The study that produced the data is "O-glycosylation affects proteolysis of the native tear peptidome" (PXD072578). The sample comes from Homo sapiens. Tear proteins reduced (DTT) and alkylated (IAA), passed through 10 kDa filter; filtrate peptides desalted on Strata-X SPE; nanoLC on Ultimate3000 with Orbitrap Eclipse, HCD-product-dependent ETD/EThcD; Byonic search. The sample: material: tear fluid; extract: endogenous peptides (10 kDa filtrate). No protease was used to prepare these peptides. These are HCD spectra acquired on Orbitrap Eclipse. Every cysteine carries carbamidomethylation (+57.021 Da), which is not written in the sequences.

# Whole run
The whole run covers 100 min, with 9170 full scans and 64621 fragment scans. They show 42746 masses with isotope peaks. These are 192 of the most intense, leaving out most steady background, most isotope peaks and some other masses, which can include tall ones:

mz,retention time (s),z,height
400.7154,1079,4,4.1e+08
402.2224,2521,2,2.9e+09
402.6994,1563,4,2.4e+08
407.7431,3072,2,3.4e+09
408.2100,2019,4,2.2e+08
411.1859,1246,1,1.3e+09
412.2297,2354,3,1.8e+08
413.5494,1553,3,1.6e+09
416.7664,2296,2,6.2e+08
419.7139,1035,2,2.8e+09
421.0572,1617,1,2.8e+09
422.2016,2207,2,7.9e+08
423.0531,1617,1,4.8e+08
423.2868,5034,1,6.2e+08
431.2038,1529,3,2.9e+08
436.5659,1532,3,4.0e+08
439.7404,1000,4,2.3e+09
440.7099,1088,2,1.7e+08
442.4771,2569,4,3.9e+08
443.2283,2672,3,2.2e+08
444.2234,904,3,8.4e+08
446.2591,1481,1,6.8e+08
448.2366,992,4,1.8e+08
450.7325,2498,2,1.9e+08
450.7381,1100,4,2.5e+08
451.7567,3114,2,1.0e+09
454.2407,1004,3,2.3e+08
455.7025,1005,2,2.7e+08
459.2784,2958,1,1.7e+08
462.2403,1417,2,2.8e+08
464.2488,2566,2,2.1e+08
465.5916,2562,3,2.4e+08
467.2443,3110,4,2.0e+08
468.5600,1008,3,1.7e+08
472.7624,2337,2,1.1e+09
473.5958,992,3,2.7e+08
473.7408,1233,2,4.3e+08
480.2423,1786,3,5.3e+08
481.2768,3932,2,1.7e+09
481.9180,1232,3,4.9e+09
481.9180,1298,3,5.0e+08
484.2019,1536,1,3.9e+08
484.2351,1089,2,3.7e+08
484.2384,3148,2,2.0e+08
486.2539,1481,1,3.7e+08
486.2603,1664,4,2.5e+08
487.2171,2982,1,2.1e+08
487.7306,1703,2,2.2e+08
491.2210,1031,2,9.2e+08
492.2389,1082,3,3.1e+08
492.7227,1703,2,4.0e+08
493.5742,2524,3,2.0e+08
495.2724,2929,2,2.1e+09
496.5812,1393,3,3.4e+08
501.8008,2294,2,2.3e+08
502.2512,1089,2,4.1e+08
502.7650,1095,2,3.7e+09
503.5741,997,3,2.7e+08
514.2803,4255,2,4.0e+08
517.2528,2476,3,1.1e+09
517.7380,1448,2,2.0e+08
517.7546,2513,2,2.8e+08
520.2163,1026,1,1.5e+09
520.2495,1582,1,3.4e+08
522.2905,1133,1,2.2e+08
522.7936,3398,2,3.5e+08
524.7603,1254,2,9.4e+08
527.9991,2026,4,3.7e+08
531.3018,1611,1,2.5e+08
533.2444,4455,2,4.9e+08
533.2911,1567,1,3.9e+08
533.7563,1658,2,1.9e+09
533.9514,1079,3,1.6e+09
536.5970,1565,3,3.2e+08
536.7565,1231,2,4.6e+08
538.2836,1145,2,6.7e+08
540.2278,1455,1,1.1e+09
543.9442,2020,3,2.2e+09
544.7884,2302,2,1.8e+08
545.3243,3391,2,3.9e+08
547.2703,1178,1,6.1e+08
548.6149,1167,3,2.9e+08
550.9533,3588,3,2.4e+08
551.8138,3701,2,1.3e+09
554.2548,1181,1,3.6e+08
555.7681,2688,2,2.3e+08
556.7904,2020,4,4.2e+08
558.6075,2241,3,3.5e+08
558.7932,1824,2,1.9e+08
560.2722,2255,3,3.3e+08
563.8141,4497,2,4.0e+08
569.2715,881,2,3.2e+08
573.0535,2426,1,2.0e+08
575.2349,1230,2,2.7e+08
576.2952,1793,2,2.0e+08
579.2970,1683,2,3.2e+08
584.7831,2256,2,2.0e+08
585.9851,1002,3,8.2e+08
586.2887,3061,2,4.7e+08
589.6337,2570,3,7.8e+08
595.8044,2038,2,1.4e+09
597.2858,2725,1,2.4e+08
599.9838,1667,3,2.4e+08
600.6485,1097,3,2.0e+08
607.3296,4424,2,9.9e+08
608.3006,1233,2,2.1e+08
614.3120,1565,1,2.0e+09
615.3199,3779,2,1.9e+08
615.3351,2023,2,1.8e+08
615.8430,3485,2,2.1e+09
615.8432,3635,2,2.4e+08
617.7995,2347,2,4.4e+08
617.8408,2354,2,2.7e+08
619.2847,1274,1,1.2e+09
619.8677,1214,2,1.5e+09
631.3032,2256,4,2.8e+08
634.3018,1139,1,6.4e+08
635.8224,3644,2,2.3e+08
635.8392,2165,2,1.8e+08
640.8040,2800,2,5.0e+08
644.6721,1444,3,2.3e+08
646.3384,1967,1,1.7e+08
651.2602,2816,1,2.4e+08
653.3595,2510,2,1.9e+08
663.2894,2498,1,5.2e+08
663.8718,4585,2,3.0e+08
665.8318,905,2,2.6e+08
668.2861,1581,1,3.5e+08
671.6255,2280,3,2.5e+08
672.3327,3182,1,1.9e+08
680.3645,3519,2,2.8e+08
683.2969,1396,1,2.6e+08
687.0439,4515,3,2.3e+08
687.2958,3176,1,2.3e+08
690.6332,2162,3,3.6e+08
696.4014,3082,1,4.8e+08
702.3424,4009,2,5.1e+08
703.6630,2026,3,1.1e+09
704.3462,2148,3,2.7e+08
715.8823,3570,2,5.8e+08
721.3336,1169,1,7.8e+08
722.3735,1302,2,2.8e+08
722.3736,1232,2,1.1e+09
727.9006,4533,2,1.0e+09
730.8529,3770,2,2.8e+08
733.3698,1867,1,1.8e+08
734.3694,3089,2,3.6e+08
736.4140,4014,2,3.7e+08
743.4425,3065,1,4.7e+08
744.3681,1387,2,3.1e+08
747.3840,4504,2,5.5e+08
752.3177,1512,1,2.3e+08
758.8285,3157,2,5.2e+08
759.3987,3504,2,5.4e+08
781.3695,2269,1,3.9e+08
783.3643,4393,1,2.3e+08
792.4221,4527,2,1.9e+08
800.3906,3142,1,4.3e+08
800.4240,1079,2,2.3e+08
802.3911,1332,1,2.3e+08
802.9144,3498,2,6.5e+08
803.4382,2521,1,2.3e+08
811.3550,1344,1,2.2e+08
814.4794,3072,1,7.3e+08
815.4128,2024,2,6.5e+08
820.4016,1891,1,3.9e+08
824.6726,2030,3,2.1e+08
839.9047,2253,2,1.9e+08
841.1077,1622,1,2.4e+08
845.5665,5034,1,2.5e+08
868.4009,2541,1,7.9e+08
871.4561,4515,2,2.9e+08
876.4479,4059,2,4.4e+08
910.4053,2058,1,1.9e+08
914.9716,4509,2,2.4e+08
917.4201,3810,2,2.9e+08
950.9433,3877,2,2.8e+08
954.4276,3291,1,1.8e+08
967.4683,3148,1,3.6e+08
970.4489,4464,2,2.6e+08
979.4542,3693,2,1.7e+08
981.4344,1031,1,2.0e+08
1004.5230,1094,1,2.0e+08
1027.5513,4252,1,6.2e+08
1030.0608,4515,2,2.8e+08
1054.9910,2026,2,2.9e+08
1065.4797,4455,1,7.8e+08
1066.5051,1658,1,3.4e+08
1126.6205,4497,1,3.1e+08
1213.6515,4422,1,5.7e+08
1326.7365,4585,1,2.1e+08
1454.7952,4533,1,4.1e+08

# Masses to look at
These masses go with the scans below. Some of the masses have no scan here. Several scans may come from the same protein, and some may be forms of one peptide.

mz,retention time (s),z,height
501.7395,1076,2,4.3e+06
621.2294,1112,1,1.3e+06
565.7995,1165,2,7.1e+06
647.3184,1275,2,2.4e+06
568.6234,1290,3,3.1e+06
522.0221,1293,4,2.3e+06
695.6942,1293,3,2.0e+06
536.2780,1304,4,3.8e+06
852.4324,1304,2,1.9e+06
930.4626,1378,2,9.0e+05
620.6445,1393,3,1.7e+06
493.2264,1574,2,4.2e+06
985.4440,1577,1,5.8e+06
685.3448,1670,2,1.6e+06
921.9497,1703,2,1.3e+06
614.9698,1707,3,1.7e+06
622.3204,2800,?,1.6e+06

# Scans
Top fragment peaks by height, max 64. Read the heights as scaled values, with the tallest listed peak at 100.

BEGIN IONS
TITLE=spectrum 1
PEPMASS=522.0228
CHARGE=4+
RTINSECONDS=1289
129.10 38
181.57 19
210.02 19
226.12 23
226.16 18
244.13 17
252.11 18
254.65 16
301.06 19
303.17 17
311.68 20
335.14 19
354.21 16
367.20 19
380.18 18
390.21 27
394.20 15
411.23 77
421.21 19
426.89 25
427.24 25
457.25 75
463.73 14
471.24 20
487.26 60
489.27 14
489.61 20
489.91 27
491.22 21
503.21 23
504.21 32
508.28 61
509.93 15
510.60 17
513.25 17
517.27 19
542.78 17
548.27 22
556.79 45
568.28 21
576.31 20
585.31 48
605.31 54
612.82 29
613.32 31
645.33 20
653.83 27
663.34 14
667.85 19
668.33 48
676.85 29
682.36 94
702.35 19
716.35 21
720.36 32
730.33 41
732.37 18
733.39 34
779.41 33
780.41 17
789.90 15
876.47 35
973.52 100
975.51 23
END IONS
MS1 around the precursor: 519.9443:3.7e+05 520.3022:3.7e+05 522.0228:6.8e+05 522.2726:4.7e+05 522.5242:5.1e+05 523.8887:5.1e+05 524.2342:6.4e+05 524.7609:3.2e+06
Fragment annotation:
244.13 → y2 +PQ
457.25 → y4 +GR
585.31 → y5 +Q
682.36 → y6 +P
779.41 → y7 +P
390.21 → y7^2
876.47 → y8 +P
973.52 → y9 +P
487.26 → y9^2
612.82 → y12^2 +GGH
676.85 → y13^2 +Q
226.16 → b2 +KP
354.21 → b3 +Q
411.23 → b4 +G
508.28 → b5 +P
254.65 → b5^2
303.17 → b6^2 +P
733.39 → b7 +Q
367.20 → b7^2
975.51 → b10 +QGG
556.79 → b11^2 +H
605.31 → b12^2 +P
653.83 → b13^2 +P
226.12 → y2-H2O
568.28 → y5-NH3
668.33 → y13-NH3^2
732.37 → y14-NH3^2
394.20 → b4-NH3
548.27 → b11-NH3^2
645.33 → b13-NH3^2
252.11 → int GGH
517.27 → int PPPPQ
613.32 → y12^2+i
Sequences that fit:
#1 KPQGPPQQGGHPPPPQGRPQ [99%]
From: Salivary acidic proline-rich phosphoprotein 1/2 (PRH1, P02810)

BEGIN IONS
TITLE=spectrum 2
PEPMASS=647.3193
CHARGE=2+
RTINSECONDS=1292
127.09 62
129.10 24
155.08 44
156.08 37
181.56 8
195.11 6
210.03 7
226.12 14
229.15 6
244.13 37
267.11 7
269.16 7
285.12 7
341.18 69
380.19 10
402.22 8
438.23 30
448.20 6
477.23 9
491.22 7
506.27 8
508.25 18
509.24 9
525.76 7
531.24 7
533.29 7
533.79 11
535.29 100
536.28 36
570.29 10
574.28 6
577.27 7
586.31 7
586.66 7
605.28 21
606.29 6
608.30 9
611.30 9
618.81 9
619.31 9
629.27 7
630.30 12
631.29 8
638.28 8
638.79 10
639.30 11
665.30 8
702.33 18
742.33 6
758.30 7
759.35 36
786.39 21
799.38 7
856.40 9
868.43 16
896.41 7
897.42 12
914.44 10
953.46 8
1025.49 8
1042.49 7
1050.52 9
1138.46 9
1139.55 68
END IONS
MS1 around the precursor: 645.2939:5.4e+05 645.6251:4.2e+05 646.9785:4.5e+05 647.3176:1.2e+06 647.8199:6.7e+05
Fragment annotation:
244.13 → y2 +PQ
341.18 → y3 +P
438.23 → y4 +P
535.29 → y5 +P
786.39 → y8 +GGH
914.44 → y9 +Q
1042.49 → y10 +Q
1139.55 → y11 +P
570.29 → y11^2
618.81 → y12^2 +P
155.08 → b2 +GP
380.19 → b4 +PQ
508.25 → b5 +Q
759.35 → b8 +GGH
856.40 → b9 +P
953.46 → b10 +P
477.23 → b10^2
1050.52 → b11 +P
525.76 → b11^2
574.28 → b12^2 +P
226.12 → y2-H2O
897.42 → y9-NH3
1025.49 → y10-NH3
491.22 → b5-NH3
742.33 → b8-NH3
127.09 → a2
195.11 → int PP
Sequences that fit:
#1 GPPQQGGHPPPPQ [99%]
From: Salivary acidic proline-rich phosphoprotein 1/2 (PRH1, P02810)

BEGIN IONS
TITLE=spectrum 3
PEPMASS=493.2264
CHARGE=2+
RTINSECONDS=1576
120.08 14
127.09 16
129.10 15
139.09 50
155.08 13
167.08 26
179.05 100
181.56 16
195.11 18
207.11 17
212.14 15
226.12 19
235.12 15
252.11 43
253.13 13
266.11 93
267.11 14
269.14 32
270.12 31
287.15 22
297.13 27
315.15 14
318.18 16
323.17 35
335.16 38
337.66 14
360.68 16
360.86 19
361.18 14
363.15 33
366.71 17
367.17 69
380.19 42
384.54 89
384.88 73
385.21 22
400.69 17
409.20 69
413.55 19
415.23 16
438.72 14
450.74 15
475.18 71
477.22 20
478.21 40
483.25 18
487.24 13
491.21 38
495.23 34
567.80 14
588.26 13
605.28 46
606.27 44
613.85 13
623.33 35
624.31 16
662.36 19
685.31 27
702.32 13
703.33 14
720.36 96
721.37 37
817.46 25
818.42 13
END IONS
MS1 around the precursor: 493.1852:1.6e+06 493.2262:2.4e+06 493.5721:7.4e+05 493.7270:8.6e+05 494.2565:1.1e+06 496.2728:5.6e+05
Fragment annotation:
253.13 → y2 +HP
367.17 → y4 +GG
495.23 → y5 +Q
720.36 → y7 +PQ
360.68 → y7^2
409.20 → y8^2 +P
266.11 → b3 +[-17.0265]-QGP
235.12 → y2-H2O
478.21 → y5-NH3
606.27 → y6-NH3
703.33 → y7-NH3
400.69 → y8-NH3^2
252.11 → int GGH
323.17 → int PPQ
605.28 → int PQQGGH
Sequences that fit:
#1 [-17.0265]-QGPPQQGGHP [99%]
From: Salivary acidic proline-rich phosphoprotein 1/2 (PRH1, P02810)

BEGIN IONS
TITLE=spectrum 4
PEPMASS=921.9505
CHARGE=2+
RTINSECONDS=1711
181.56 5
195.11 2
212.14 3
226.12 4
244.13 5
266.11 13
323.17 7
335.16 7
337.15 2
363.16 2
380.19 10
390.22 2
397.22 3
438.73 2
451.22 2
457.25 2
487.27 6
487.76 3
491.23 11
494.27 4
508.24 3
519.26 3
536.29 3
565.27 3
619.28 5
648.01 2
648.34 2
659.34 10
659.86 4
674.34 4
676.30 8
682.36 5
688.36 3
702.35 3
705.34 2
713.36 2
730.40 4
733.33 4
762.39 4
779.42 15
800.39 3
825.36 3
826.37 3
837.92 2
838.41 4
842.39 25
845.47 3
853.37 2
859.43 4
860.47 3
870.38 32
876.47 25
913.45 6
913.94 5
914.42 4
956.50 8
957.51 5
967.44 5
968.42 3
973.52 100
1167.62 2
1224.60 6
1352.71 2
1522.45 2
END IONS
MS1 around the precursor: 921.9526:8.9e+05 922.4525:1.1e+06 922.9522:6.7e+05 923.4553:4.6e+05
Relative to scan 3, this peptide measures about 857.45 Da heavier. Recurring here: scan 3's b3. Moved by the same mass, divided by the ion's charge: that scan's y4 to 1224.60 (y12 here), y8^2 to 837.92 (y16^2 here).
Fragment annotation:
244.13 → y2 +PQ
457.25 → y4 +GR
682.36 → y6 +PQ
779.42 → y7 +P
876.47 → y8 +P
973.52 → y9 +P
487.27 → y9^2
1167.62 → y11 +GH
1224.60 → y12 +G
837.92 → y16^2
266.11 → b3 +[-17.0265]-QGP
363.16 → b4 +P
491.23 → b5 +Q
619.28 → b6 +Q
676.30 → b7 +G
733.33 → b8 +G
870.38 → b9 +H
967.44 → b10 +P
800.39 → b16^2
762.39 → y7-NH3
859.43 → y8-NH3
956.50 → y9-NH3
853.37 → b9-NH3
842.39 → a9
913.45 → p-NH3^2
195.11 → int PP
323.17 → int PPQ
536.29 → int PPQGR
838.41 → y16^2+i
Sequences that fit:
#1 [-17.0265]-QGPPQQGGHPPPPQGRPQ [99%]
From: Salivary acidic proline-rich phosphoprotein 1/2 (PRH1, P02810)

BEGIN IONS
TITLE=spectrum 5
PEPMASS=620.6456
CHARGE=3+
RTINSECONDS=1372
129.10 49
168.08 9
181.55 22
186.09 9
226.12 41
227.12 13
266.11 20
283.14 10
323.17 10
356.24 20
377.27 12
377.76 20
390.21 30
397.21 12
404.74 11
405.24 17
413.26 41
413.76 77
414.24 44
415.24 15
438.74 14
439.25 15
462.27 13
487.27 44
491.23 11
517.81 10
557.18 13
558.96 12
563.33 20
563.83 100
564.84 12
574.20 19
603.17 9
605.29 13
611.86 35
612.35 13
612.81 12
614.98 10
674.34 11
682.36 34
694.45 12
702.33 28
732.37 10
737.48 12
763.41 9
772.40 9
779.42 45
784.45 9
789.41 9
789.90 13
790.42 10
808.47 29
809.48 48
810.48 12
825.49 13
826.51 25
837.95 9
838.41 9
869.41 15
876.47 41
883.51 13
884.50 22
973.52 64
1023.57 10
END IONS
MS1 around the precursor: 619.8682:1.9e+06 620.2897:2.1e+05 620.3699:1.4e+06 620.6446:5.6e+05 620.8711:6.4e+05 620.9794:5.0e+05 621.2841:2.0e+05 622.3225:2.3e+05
Against scan 4, this peptide measures about 17.03 Da heavier. Shared peaks include that scan's y6, y7, y8, y9 and y9^2. Shifted by that mass: that scan's b3 to 283.14.
Fragment annotation:
682.36 → y6
779.42 → y7 +P
390.21 → y7^2
876.47 → y8 +P
438.74 → y8^2
973.52 → y9 +P
487.27 → y9^2
612.81 → y12^2 +GGH
789.41 → y15^2 +PQQ
558.96 → y16^3 +P
186.09 → b2 +QG
283.14 → b3 +P
702.33 → b14^2
226.12 → y2-H2O
732.37 → y14-NH3^2
168.08 → b2-H2O
266.11 → b3-NH3
491.23 → b5-NH3
869.41 → b9-H2O
323.17 → int PPQ
789.90 → y15^2+i
Sequences that fit:
#1 QGPPQQGGHPPPPQGRPQ [90%]
From: Salivary acidic proline-rich phosphoprotein 1/2 (PRH1, P02810)

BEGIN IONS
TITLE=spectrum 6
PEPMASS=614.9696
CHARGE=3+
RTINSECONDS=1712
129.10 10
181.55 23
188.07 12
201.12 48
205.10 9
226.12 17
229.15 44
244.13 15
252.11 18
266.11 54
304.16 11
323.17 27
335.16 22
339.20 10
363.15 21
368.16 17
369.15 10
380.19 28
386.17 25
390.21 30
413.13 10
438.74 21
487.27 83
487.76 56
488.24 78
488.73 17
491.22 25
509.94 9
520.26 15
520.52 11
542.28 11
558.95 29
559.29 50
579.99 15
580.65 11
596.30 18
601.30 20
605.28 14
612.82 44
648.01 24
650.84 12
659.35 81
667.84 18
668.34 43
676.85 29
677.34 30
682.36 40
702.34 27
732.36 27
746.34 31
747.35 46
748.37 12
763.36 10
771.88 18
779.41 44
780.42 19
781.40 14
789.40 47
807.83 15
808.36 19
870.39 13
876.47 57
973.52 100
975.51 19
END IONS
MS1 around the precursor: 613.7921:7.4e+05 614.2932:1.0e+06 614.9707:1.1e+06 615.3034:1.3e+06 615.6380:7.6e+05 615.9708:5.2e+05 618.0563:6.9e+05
The same neutral mass as scan 4, in a different charge state and at about the same time. Shared peaks include that scan's b5, b9, y2, y6, y7, y8, y9 and y9^2.
Fragment annotation:
244.13 → y2 +PQ
682.36 → y6
779.41 → y7 +P
390.21 → y7^2
876.47 → y8 +P
438.74 → y8^2
973.52 → y9 +P
487.27 → y9^2
612.82 → y12^2 +GGH
676.85 → y13^2 +Q
789.40 → y15^2 +PQ
558.95 → y16^3 +P
266.11 → b3 +[-17.0265]-QGP
491.22 → b5 +PQ
870.39 → b9
226.12 → y2-H2O
668.34 → y13-NH3^2
732.36 → y14-NH3^2
252.11 → int GGH
323.17 → int PPQ
380.19 → int GPPQ
605.28 → int PQQGGH
559.29 → y16^3+i
677.34 → y13^2+i
Sequences that fit:
#1 [-17.0265]-QGPPQQGGHPPPPQGRPQ [90%]
From: Salivary acidic proline-rich phosphoprotein 1/2 (PRH1, P02810)

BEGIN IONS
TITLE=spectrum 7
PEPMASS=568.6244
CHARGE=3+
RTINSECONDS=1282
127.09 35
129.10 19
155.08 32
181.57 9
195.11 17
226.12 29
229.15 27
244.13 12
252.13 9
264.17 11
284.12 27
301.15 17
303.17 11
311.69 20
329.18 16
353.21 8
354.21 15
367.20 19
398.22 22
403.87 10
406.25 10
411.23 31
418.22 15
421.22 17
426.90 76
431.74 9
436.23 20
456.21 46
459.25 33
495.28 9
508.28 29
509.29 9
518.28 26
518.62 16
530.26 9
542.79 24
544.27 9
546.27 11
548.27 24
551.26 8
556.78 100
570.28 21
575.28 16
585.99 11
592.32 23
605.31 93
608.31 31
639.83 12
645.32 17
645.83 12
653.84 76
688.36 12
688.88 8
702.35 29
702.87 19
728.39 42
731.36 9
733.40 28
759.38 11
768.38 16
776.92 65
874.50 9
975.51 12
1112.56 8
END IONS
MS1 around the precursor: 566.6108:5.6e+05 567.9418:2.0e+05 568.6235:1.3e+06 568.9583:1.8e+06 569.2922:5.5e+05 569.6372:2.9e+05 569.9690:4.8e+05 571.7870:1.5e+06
Relative to scan 1, this peptide measures about 381.21 Da lighter. Recurring here: scan 1's b5, b6^2, b7, b7^2, b10, b11^2, b12^2 and b13^2. Shifted by that mass: that scan's y6 to 301.15 (y3 here), y9 to 592.32 (y6 here).
Fragment annotation:
301.15 → y3 +PQG
592.32 → y6 +PPP
354.21 → b3 +KPQ
411.23 → b4 +G
508.28 → b5 +P
303.17 → b6^2 +P
733.40 → b7 +Q
367.20 → b7^2
975.51 → b10 +QGG
1112.56 → b11 +H
556.78 → b11^2
605.31 → b12^2 +P
653.84 → b13^2 +P
702.35 → b14^2 +P
284.12 → y3-NH3
575.28 → y6-NH3
548.27 → b11-NH3^2
645.32 → b13-NH3^2
252.13 → int GPP
Sequences that fit:
#1 KPQGPPQQGGHPPPPQG [99%]
From: Salivary acidic proline-rich phosphoprotein 1/2 (PRH1, P02810)

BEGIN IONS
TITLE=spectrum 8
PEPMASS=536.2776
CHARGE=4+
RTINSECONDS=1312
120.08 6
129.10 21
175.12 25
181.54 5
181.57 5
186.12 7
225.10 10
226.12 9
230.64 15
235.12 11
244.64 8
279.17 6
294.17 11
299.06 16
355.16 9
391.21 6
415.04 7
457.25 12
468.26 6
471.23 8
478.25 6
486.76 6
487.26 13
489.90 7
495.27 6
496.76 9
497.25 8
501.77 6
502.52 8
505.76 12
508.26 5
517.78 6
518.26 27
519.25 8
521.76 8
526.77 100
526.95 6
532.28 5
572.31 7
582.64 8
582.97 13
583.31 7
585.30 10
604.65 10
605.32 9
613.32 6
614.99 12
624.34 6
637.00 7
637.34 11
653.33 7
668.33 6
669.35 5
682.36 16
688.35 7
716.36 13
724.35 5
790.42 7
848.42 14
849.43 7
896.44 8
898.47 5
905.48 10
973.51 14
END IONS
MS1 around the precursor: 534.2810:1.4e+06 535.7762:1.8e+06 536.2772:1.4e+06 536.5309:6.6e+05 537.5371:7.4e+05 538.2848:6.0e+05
Compared with scan 1, this peptide measures about 57.02 Da heavier. The peaks in common include scan 1's y4, y5, y6, y9 and y9^2. Moved by the same mass: that scan's b4 to 468.26 (b5 here), b7 to 790.42 (b8 here).
Fragment annotation:
457.25 → y4
585.30 → y5 +Q
682.36 → y6 +P
973.51 → y9 +PPP
487.26 → y9^2
186.12 → b2 +GK
468.26 → b5 +PQG
790.42 → b8 +PPQ
668.33 → y13-NH3^2
226.12 → b5-NH3^2
508.26 → b11-NH3^2
Sequences that fit:
#1 GKPQGPPQQGGHPPPPQGRPQ [90%]
From: Salivary acidic proline-rich phosphoprotein 1/2 (PRH1, P02810)

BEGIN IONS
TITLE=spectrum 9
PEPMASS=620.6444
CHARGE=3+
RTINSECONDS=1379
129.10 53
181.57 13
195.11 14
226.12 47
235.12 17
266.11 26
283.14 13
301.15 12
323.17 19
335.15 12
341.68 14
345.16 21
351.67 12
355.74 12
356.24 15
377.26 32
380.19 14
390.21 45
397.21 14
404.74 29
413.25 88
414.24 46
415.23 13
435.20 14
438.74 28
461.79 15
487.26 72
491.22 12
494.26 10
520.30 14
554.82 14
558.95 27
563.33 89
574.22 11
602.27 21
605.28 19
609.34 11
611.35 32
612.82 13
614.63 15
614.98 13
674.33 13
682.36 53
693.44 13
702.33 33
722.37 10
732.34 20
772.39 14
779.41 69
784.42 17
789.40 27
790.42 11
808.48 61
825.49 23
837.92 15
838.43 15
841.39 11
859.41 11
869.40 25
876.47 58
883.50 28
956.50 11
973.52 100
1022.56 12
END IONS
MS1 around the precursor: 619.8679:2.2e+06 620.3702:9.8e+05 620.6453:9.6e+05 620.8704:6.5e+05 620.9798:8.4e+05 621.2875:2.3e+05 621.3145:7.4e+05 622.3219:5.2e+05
Same precursor as scan 5 and at about the same time. The peaks in common include scan 5's y7^2, y8, y8^2, y9, y9^2, y12^2, y15^2 and y16^3.
Fragment annotation:
682.36 → y6
341.68 → y6^2
779.41 → y7 +P
390.21 → y7^2
876.47 → y8 +P
438.74 → y8^2
973.52 → y9 +P
487.26 → y9^2
612.82 → y12^2 +GGH
789.40 → y15^2 +PQQ
837.92 → y16^2 +P
558.95 → y16^3
283.14 → b3 +QGP
380.19 → b4 +P
226.12 → y2-H2O
956.50 → y9-NH3
266.11 → b3-NH3
491.22 → b5-NH3
732.34 → b8-H2O
869.40 → b9-H2O
435.20 → b9-H2O^2
614.63 → p-H2O^3
614.98 → p-NH3^3
323.17 → int PPQ
605.28 → int PQQGGH
Sequences that fit:
#1 QGPPQQGGHPPPPQGRPQ [90%]
From: Salivary acidic proline-rich phosphoprotein 1/2 (PRH1, P02810)

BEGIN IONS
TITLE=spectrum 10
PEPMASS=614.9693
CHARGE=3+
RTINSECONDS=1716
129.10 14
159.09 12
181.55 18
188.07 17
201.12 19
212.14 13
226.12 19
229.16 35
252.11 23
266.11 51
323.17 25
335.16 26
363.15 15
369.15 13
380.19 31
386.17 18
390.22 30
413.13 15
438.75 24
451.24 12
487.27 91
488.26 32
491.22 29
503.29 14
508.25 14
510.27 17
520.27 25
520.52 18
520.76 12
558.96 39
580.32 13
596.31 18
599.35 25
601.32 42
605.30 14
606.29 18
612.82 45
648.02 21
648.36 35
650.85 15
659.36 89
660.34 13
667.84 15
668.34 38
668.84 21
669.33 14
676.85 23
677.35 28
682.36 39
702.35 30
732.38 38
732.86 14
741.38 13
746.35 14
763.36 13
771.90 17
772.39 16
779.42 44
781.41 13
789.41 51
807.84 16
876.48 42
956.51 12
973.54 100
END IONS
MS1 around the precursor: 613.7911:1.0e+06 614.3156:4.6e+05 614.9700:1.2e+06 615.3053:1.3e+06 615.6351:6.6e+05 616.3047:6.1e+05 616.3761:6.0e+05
Same neutral mass as scan 4, at another charge and at about the same time. The peaks in common include scan 4's b3, b5, y6, y7, y8, y9 and y9^2.
Fragment annotation:
682.36 → y6
779.42 → y7 +P
390.22 → y7^2
876.48 → y8 +P
438.75 → y8^2
973.54 → y9 +P
487.27 → y9^2
612.82 → y12^2 +GGH
676.85 → y13^2 +Q
789.41 → y15^2 +PQ
558.96 → y16^3 +P
266.11 → b3 +[-17.0265]-QGP
491.22 → b5 +PQ
956.51 → y9-NH3
668.34 → y13-NH3^2
732.38 → y14-NH3^2
677.35 → y13^2+i
Sequences that fit:
#1 [-17.0265]-QGPPQQGGHPPPPQGRPQ [90%]
From: Salivary acidic proline-rich phosphoprotein 1/2 (PRH1, P02810)

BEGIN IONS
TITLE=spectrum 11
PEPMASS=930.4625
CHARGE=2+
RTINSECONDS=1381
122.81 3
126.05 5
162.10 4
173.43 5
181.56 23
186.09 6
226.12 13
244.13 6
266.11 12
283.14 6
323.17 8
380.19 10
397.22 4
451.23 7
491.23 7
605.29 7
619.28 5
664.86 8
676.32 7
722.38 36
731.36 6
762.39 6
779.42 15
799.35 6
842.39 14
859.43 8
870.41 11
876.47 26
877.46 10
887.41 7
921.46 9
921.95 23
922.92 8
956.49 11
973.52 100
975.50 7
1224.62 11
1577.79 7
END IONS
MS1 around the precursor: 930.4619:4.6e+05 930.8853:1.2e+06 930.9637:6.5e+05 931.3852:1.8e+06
The same neutral mass as scan 9, in a different charge state and at about the same time. Recurring here: scan 9's b3, b4, y7, y8 and y9.
Fragment annotation:
244.13 → y2 +PQ
779.42 → y7
876.47 → y8 +P
973.52 → y9 +P
1224.62 → y12 +GGH
1577.79 → y15 +PQQ
186.09 → b2 +QG
283.14 → b3 +P
380.19 → b4 +P
887.41 → b9
762.39 → y7-NH3
859.43 → y8-NH3
956.49 → y9-NH3
266.11 → b3-NH3
619.28 → b6-NH3
921.46 → p-H2O^2
921.95 → p-NH3^2
323.17 → int PPQ
451.23 → int PPQQ
Sequences that fit:
#1 QGPPQQGGHPPPPQGRPQ [90%]
From: Salivary acidic proline-rich phosphoprotein 1/2 (PRH1, P02810)

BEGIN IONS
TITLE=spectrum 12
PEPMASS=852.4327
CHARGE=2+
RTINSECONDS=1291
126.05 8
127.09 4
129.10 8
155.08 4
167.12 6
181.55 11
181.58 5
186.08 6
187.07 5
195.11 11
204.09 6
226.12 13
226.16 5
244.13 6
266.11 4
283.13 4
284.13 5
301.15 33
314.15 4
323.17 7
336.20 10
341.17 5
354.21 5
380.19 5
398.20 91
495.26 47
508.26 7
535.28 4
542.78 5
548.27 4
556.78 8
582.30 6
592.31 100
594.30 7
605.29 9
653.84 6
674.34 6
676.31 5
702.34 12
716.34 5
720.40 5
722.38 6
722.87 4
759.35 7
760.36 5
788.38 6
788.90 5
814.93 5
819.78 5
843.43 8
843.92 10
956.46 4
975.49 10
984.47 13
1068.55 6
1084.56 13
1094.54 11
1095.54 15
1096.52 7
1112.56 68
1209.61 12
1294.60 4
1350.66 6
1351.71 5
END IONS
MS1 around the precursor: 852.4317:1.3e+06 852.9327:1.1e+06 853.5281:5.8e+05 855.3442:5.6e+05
The same neutral mass as scan 7, at another charge and at about the same time. The peaks in common include that scan's b3, b10, b11, b11^2, b13^2, y3 and y6.
Fragment annotation:
301.15 → y3 +PQG
398.20 → y4 +P
495.26 → y5 +P
592.31 → y6 +P
843.43 → y9 +GGH
1350.66 → y14
788.38 → y16^2 +PQ
226.16 → b2 +KP
354.21 → b3 +Q
975.49 → b10
1112.56 → b11 +H
556.78 → b11^2
1209.61 → b12 +P
653.84 → b13^2 +P
814.93 → b16^2 +PPQ
187.07 → y2-NH3
284.13 → y3-NH3
380.19 → y4-H2O
336.20 → b3-H2O
1094.54 → b11-H2O
1095.54 → b11-NH3
548.27 → b11-NH3^2
1084.56 → a11
843.92 → p-NH3^2
167.12 → int PP-CO
195.11 → int PP
226.12 → int PQ
Sequences that fit:
#1 KPQGPPQQGGHPPPPQG [99%]
From: Salivary acidic proline-rich phosphoprotein 1/2 (PRH1, P02810)

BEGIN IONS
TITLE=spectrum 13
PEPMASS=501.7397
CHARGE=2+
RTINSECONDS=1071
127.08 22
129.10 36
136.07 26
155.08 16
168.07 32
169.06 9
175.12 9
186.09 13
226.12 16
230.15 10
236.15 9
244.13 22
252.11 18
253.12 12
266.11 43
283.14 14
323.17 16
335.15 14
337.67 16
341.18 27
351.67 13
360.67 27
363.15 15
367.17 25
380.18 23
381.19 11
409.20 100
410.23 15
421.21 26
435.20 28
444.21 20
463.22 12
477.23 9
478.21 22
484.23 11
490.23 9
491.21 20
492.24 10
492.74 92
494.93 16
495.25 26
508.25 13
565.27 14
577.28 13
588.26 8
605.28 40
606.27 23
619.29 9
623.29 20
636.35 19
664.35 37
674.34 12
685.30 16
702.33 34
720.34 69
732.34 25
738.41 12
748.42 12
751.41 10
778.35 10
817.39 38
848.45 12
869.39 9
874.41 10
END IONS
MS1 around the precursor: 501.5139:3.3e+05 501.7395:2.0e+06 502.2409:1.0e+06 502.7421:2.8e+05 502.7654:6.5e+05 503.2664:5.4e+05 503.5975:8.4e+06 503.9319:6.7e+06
Compared with scan 3, the neutral mass is about 17.03 Da heavier. Shared peaks include that scan's y4, y7^2 and y8^2. Shifted by that mass: that scan's b3 to 283.14.
Fragment annotation:
367.17 → y4
623.29 → y6 +QQ
720.34 → y7 +P
360.67 → y7^2
817.39 → y8 +P
409.20 → y8^2
874.41 → y9 +G
186.09 → b2 +QG
283.14 → b3 +P
508.25 → b5 +PQ
444.21 → b9^2
478.21 → y5-NH3
606.27 → y6-NH3
168.07 → b2-H2O
169.06 → b2-NH3
266.11 → b3-NH3
490.23 → b5-H2O
491.21 → b5-NH3
619.29 → b6-NH3
732.34 → b8-H2O
869.39 → b9-H2O
435.20 → b9-H2O^2
492.74 → p-H2O^2
127.08 → int GP-CO
155.08 → int GP
226.12 → int PQ
252.11 → int GGH
323.17 → int PPQ
565.27 → int PPQQGG
605.28 → int PQQGGH
Sequences that fit:
#1 QGPPQQGGHP [99%]
From: Salivary acidic proline-rich phosphoprotein 1/2 (PRH1, P02810)

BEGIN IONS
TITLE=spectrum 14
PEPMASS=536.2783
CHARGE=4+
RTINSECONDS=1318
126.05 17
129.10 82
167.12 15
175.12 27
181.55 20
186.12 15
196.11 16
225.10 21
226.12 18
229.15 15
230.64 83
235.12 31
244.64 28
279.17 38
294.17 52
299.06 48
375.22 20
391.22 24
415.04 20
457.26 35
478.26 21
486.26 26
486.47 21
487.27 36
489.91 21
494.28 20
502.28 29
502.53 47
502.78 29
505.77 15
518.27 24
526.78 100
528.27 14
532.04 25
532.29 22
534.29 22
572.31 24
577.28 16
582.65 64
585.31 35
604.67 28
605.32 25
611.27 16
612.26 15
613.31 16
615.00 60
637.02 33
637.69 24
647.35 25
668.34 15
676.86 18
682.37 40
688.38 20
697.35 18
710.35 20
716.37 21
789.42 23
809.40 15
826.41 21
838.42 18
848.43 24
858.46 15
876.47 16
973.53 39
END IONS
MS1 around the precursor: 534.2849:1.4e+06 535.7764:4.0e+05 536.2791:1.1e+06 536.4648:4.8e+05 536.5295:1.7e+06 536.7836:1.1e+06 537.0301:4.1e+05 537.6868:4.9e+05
The same precursor as scan 8 and at about the same time. Recurring here: that scan's b2, y4, y5, y6, y9 and y9^2.
Fragment annotation:
457.26 → y4
585.31 → y5 +Q
682.37 → y6 +P
876.47 → y8 +PP
973.53 → y9 +P
487.27 → y9^2
676.86 → y13^2
186.12 → b2 +GK
668.34 → y13-NH3^2
226.12 → b5-NH3^2
Sequences that fit:
#1 GKPQGPPQQGGHPPPPQGRPQ [90%]
From: Salivary acidic proline-rich phosphoprotein 1/2 (PRH1, P02810)

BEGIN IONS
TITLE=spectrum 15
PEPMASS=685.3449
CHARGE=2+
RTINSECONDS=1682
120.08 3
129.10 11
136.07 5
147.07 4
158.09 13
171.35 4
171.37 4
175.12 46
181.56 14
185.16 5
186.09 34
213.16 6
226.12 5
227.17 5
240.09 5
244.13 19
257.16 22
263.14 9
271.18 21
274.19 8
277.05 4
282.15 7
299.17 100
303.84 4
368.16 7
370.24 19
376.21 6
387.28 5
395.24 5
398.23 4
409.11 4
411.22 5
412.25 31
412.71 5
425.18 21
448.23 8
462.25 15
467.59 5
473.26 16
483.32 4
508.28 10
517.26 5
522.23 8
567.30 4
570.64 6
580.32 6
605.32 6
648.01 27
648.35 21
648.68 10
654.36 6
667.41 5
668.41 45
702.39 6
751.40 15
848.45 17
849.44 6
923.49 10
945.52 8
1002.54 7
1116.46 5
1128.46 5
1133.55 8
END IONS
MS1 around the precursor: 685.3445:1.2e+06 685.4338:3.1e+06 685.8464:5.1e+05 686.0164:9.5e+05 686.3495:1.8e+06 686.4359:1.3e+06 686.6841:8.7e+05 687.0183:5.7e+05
Fragment annotation:
147.07 → y1 +Q
244.13 → y2 +P
654.36 → y6
751.40 → y7 +P
376.21 → y7^2
848.45 → y8 +P
945.52 → y9 +P
473.26 → y9^2
1002.54 → y10 +G
368.16 → b3 +[-17.0265]-QQQ
425.18 → b4 +G
522.23 → b5 +P
Sequences that fit:
#1 [-17.0265]-QQQGPPPPQGKPQ [99%]
From: Salivary acidic proline-rich phosphoprotein 1/2 (PRH1, P02810)

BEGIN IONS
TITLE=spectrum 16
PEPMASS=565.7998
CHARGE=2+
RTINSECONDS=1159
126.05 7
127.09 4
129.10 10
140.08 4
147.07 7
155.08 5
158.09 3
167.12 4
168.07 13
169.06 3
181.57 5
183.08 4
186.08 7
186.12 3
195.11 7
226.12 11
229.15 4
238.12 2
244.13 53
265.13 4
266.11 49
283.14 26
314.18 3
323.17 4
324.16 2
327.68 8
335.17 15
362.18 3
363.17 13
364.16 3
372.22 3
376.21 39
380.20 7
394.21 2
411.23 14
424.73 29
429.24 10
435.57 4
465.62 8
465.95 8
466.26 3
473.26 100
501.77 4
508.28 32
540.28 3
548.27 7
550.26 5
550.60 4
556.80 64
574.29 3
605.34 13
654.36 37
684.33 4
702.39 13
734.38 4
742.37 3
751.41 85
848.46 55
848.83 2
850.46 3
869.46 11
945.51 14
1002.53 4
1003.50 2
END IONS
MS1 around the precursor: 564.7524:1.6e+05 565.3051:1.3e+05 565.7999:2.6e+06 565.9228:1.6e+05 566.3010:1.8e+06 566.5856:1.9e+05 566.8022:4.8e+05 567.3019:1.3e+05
Against scan 15, this peptide measures about 239.09 Da lighter. Shared peaks include that scan's y2, y6, y7, y7^2, y8, y9, y9^2 and y10. Shifted by that mass: that scan's b4 to 186.08 (b2 here), b5 to 283.14 (b3 here).
Fragment annotation:
147.07 → y1 +Q
244.13 → y2 +P
372.22 → y3 +K
429.24 → y4 +G
654.36 → y6 +PQ
327.68 → y6^2
751.41 → y7 +P
376.21 → y7^2
848.46 → y8 +P
424.73 → y8^2
945.51 → y9 +P
473.26 → y9^2
1002.53 → y10 +G
501.77 → y10^2
186.08 → b2 +QG
283.14 → b3 +P
380.20 → b4 +P
574.29 → b6 +PP
226.12 → y2-H2O
411.23 → y4-H2O
540.28 → y5-NH3
734.38 → y7-NH3
168.07 → b2-H2O
169.06 → b2-NH3
265.13 → b3-H2O
266.11 → b3-NH3
362.18 → b4-H2O
363.17 → b4-NH3
869.46 → b9-H2O
158.09 → a2
556.80 → p-H2O^2
127.09 → int GP-CO
155.08 → int GP
167.12 → int PP-CO
195.11 → int PP
314.18 → int QGK
508.28 → int PPQGK
605.34 → int PPPQGK
Sequences that fit:
#1 QGPPPPQGKPQ [99%]
From: Salivary acidic proline-rich phosphoprotein 1/2 (PRH1, P02810)

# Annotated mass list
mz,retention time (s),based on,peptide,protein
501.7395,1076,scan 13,QGPPQQGGHP,PRH1
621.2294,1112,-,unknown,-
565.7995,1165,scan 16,QGPPPPQGKPQ,PRH1
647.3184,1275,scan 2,GPPQQGGHPPPPQ,PRH1
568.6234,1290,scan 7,KPQGPPQQGGHPPPPQG,PRH1
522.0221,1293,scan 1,KPQGPPQQGGHPPPPQGRPQ,PRH1
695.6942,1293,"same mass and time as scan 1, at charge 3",KPQGPPQQGGHPPPPQGRPQ,PRH1
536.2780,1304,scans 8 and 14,GKPQGPPQQGGHPPPPQGRPQ,PRH1
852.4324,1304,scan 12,KPQGPPQQGGHPPPPQG,PRH1
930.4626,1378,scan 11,QGPPQQGGHPPPPQGRPQ,PRH1
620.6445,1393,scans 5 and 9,QGPPQQGGHPPPPQGRPQ,PRH1
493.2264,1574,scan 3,[-17.0265]-QGPPQQGGHP,PRH1
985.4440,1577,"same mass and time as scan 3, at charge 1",[-17.0265]-QGPPQQGGHP,PRH1
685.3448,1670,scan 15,[-17.0265]-QQQGPPPPQGKPQ,PRH1
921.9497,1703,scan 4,[-17.0265]-QGPPQQGGHPPPPQGRPQ,PRH1
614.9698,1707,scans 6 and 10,[-17.0265]-QGPPQQGGHPPPPQGRPQ,PRH1
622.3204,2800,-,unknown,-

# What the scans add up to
- Scans 1, 2, 3, 4, 5, 6, 7, 8, 9, 10, 11, 12, 13, 14, 15 and 16: 8 peptides of Salivary acidic proline-rich phosphoprotein 1/2 (PRH1, P02810). These scans cover residues 80-109 of its 166 residues.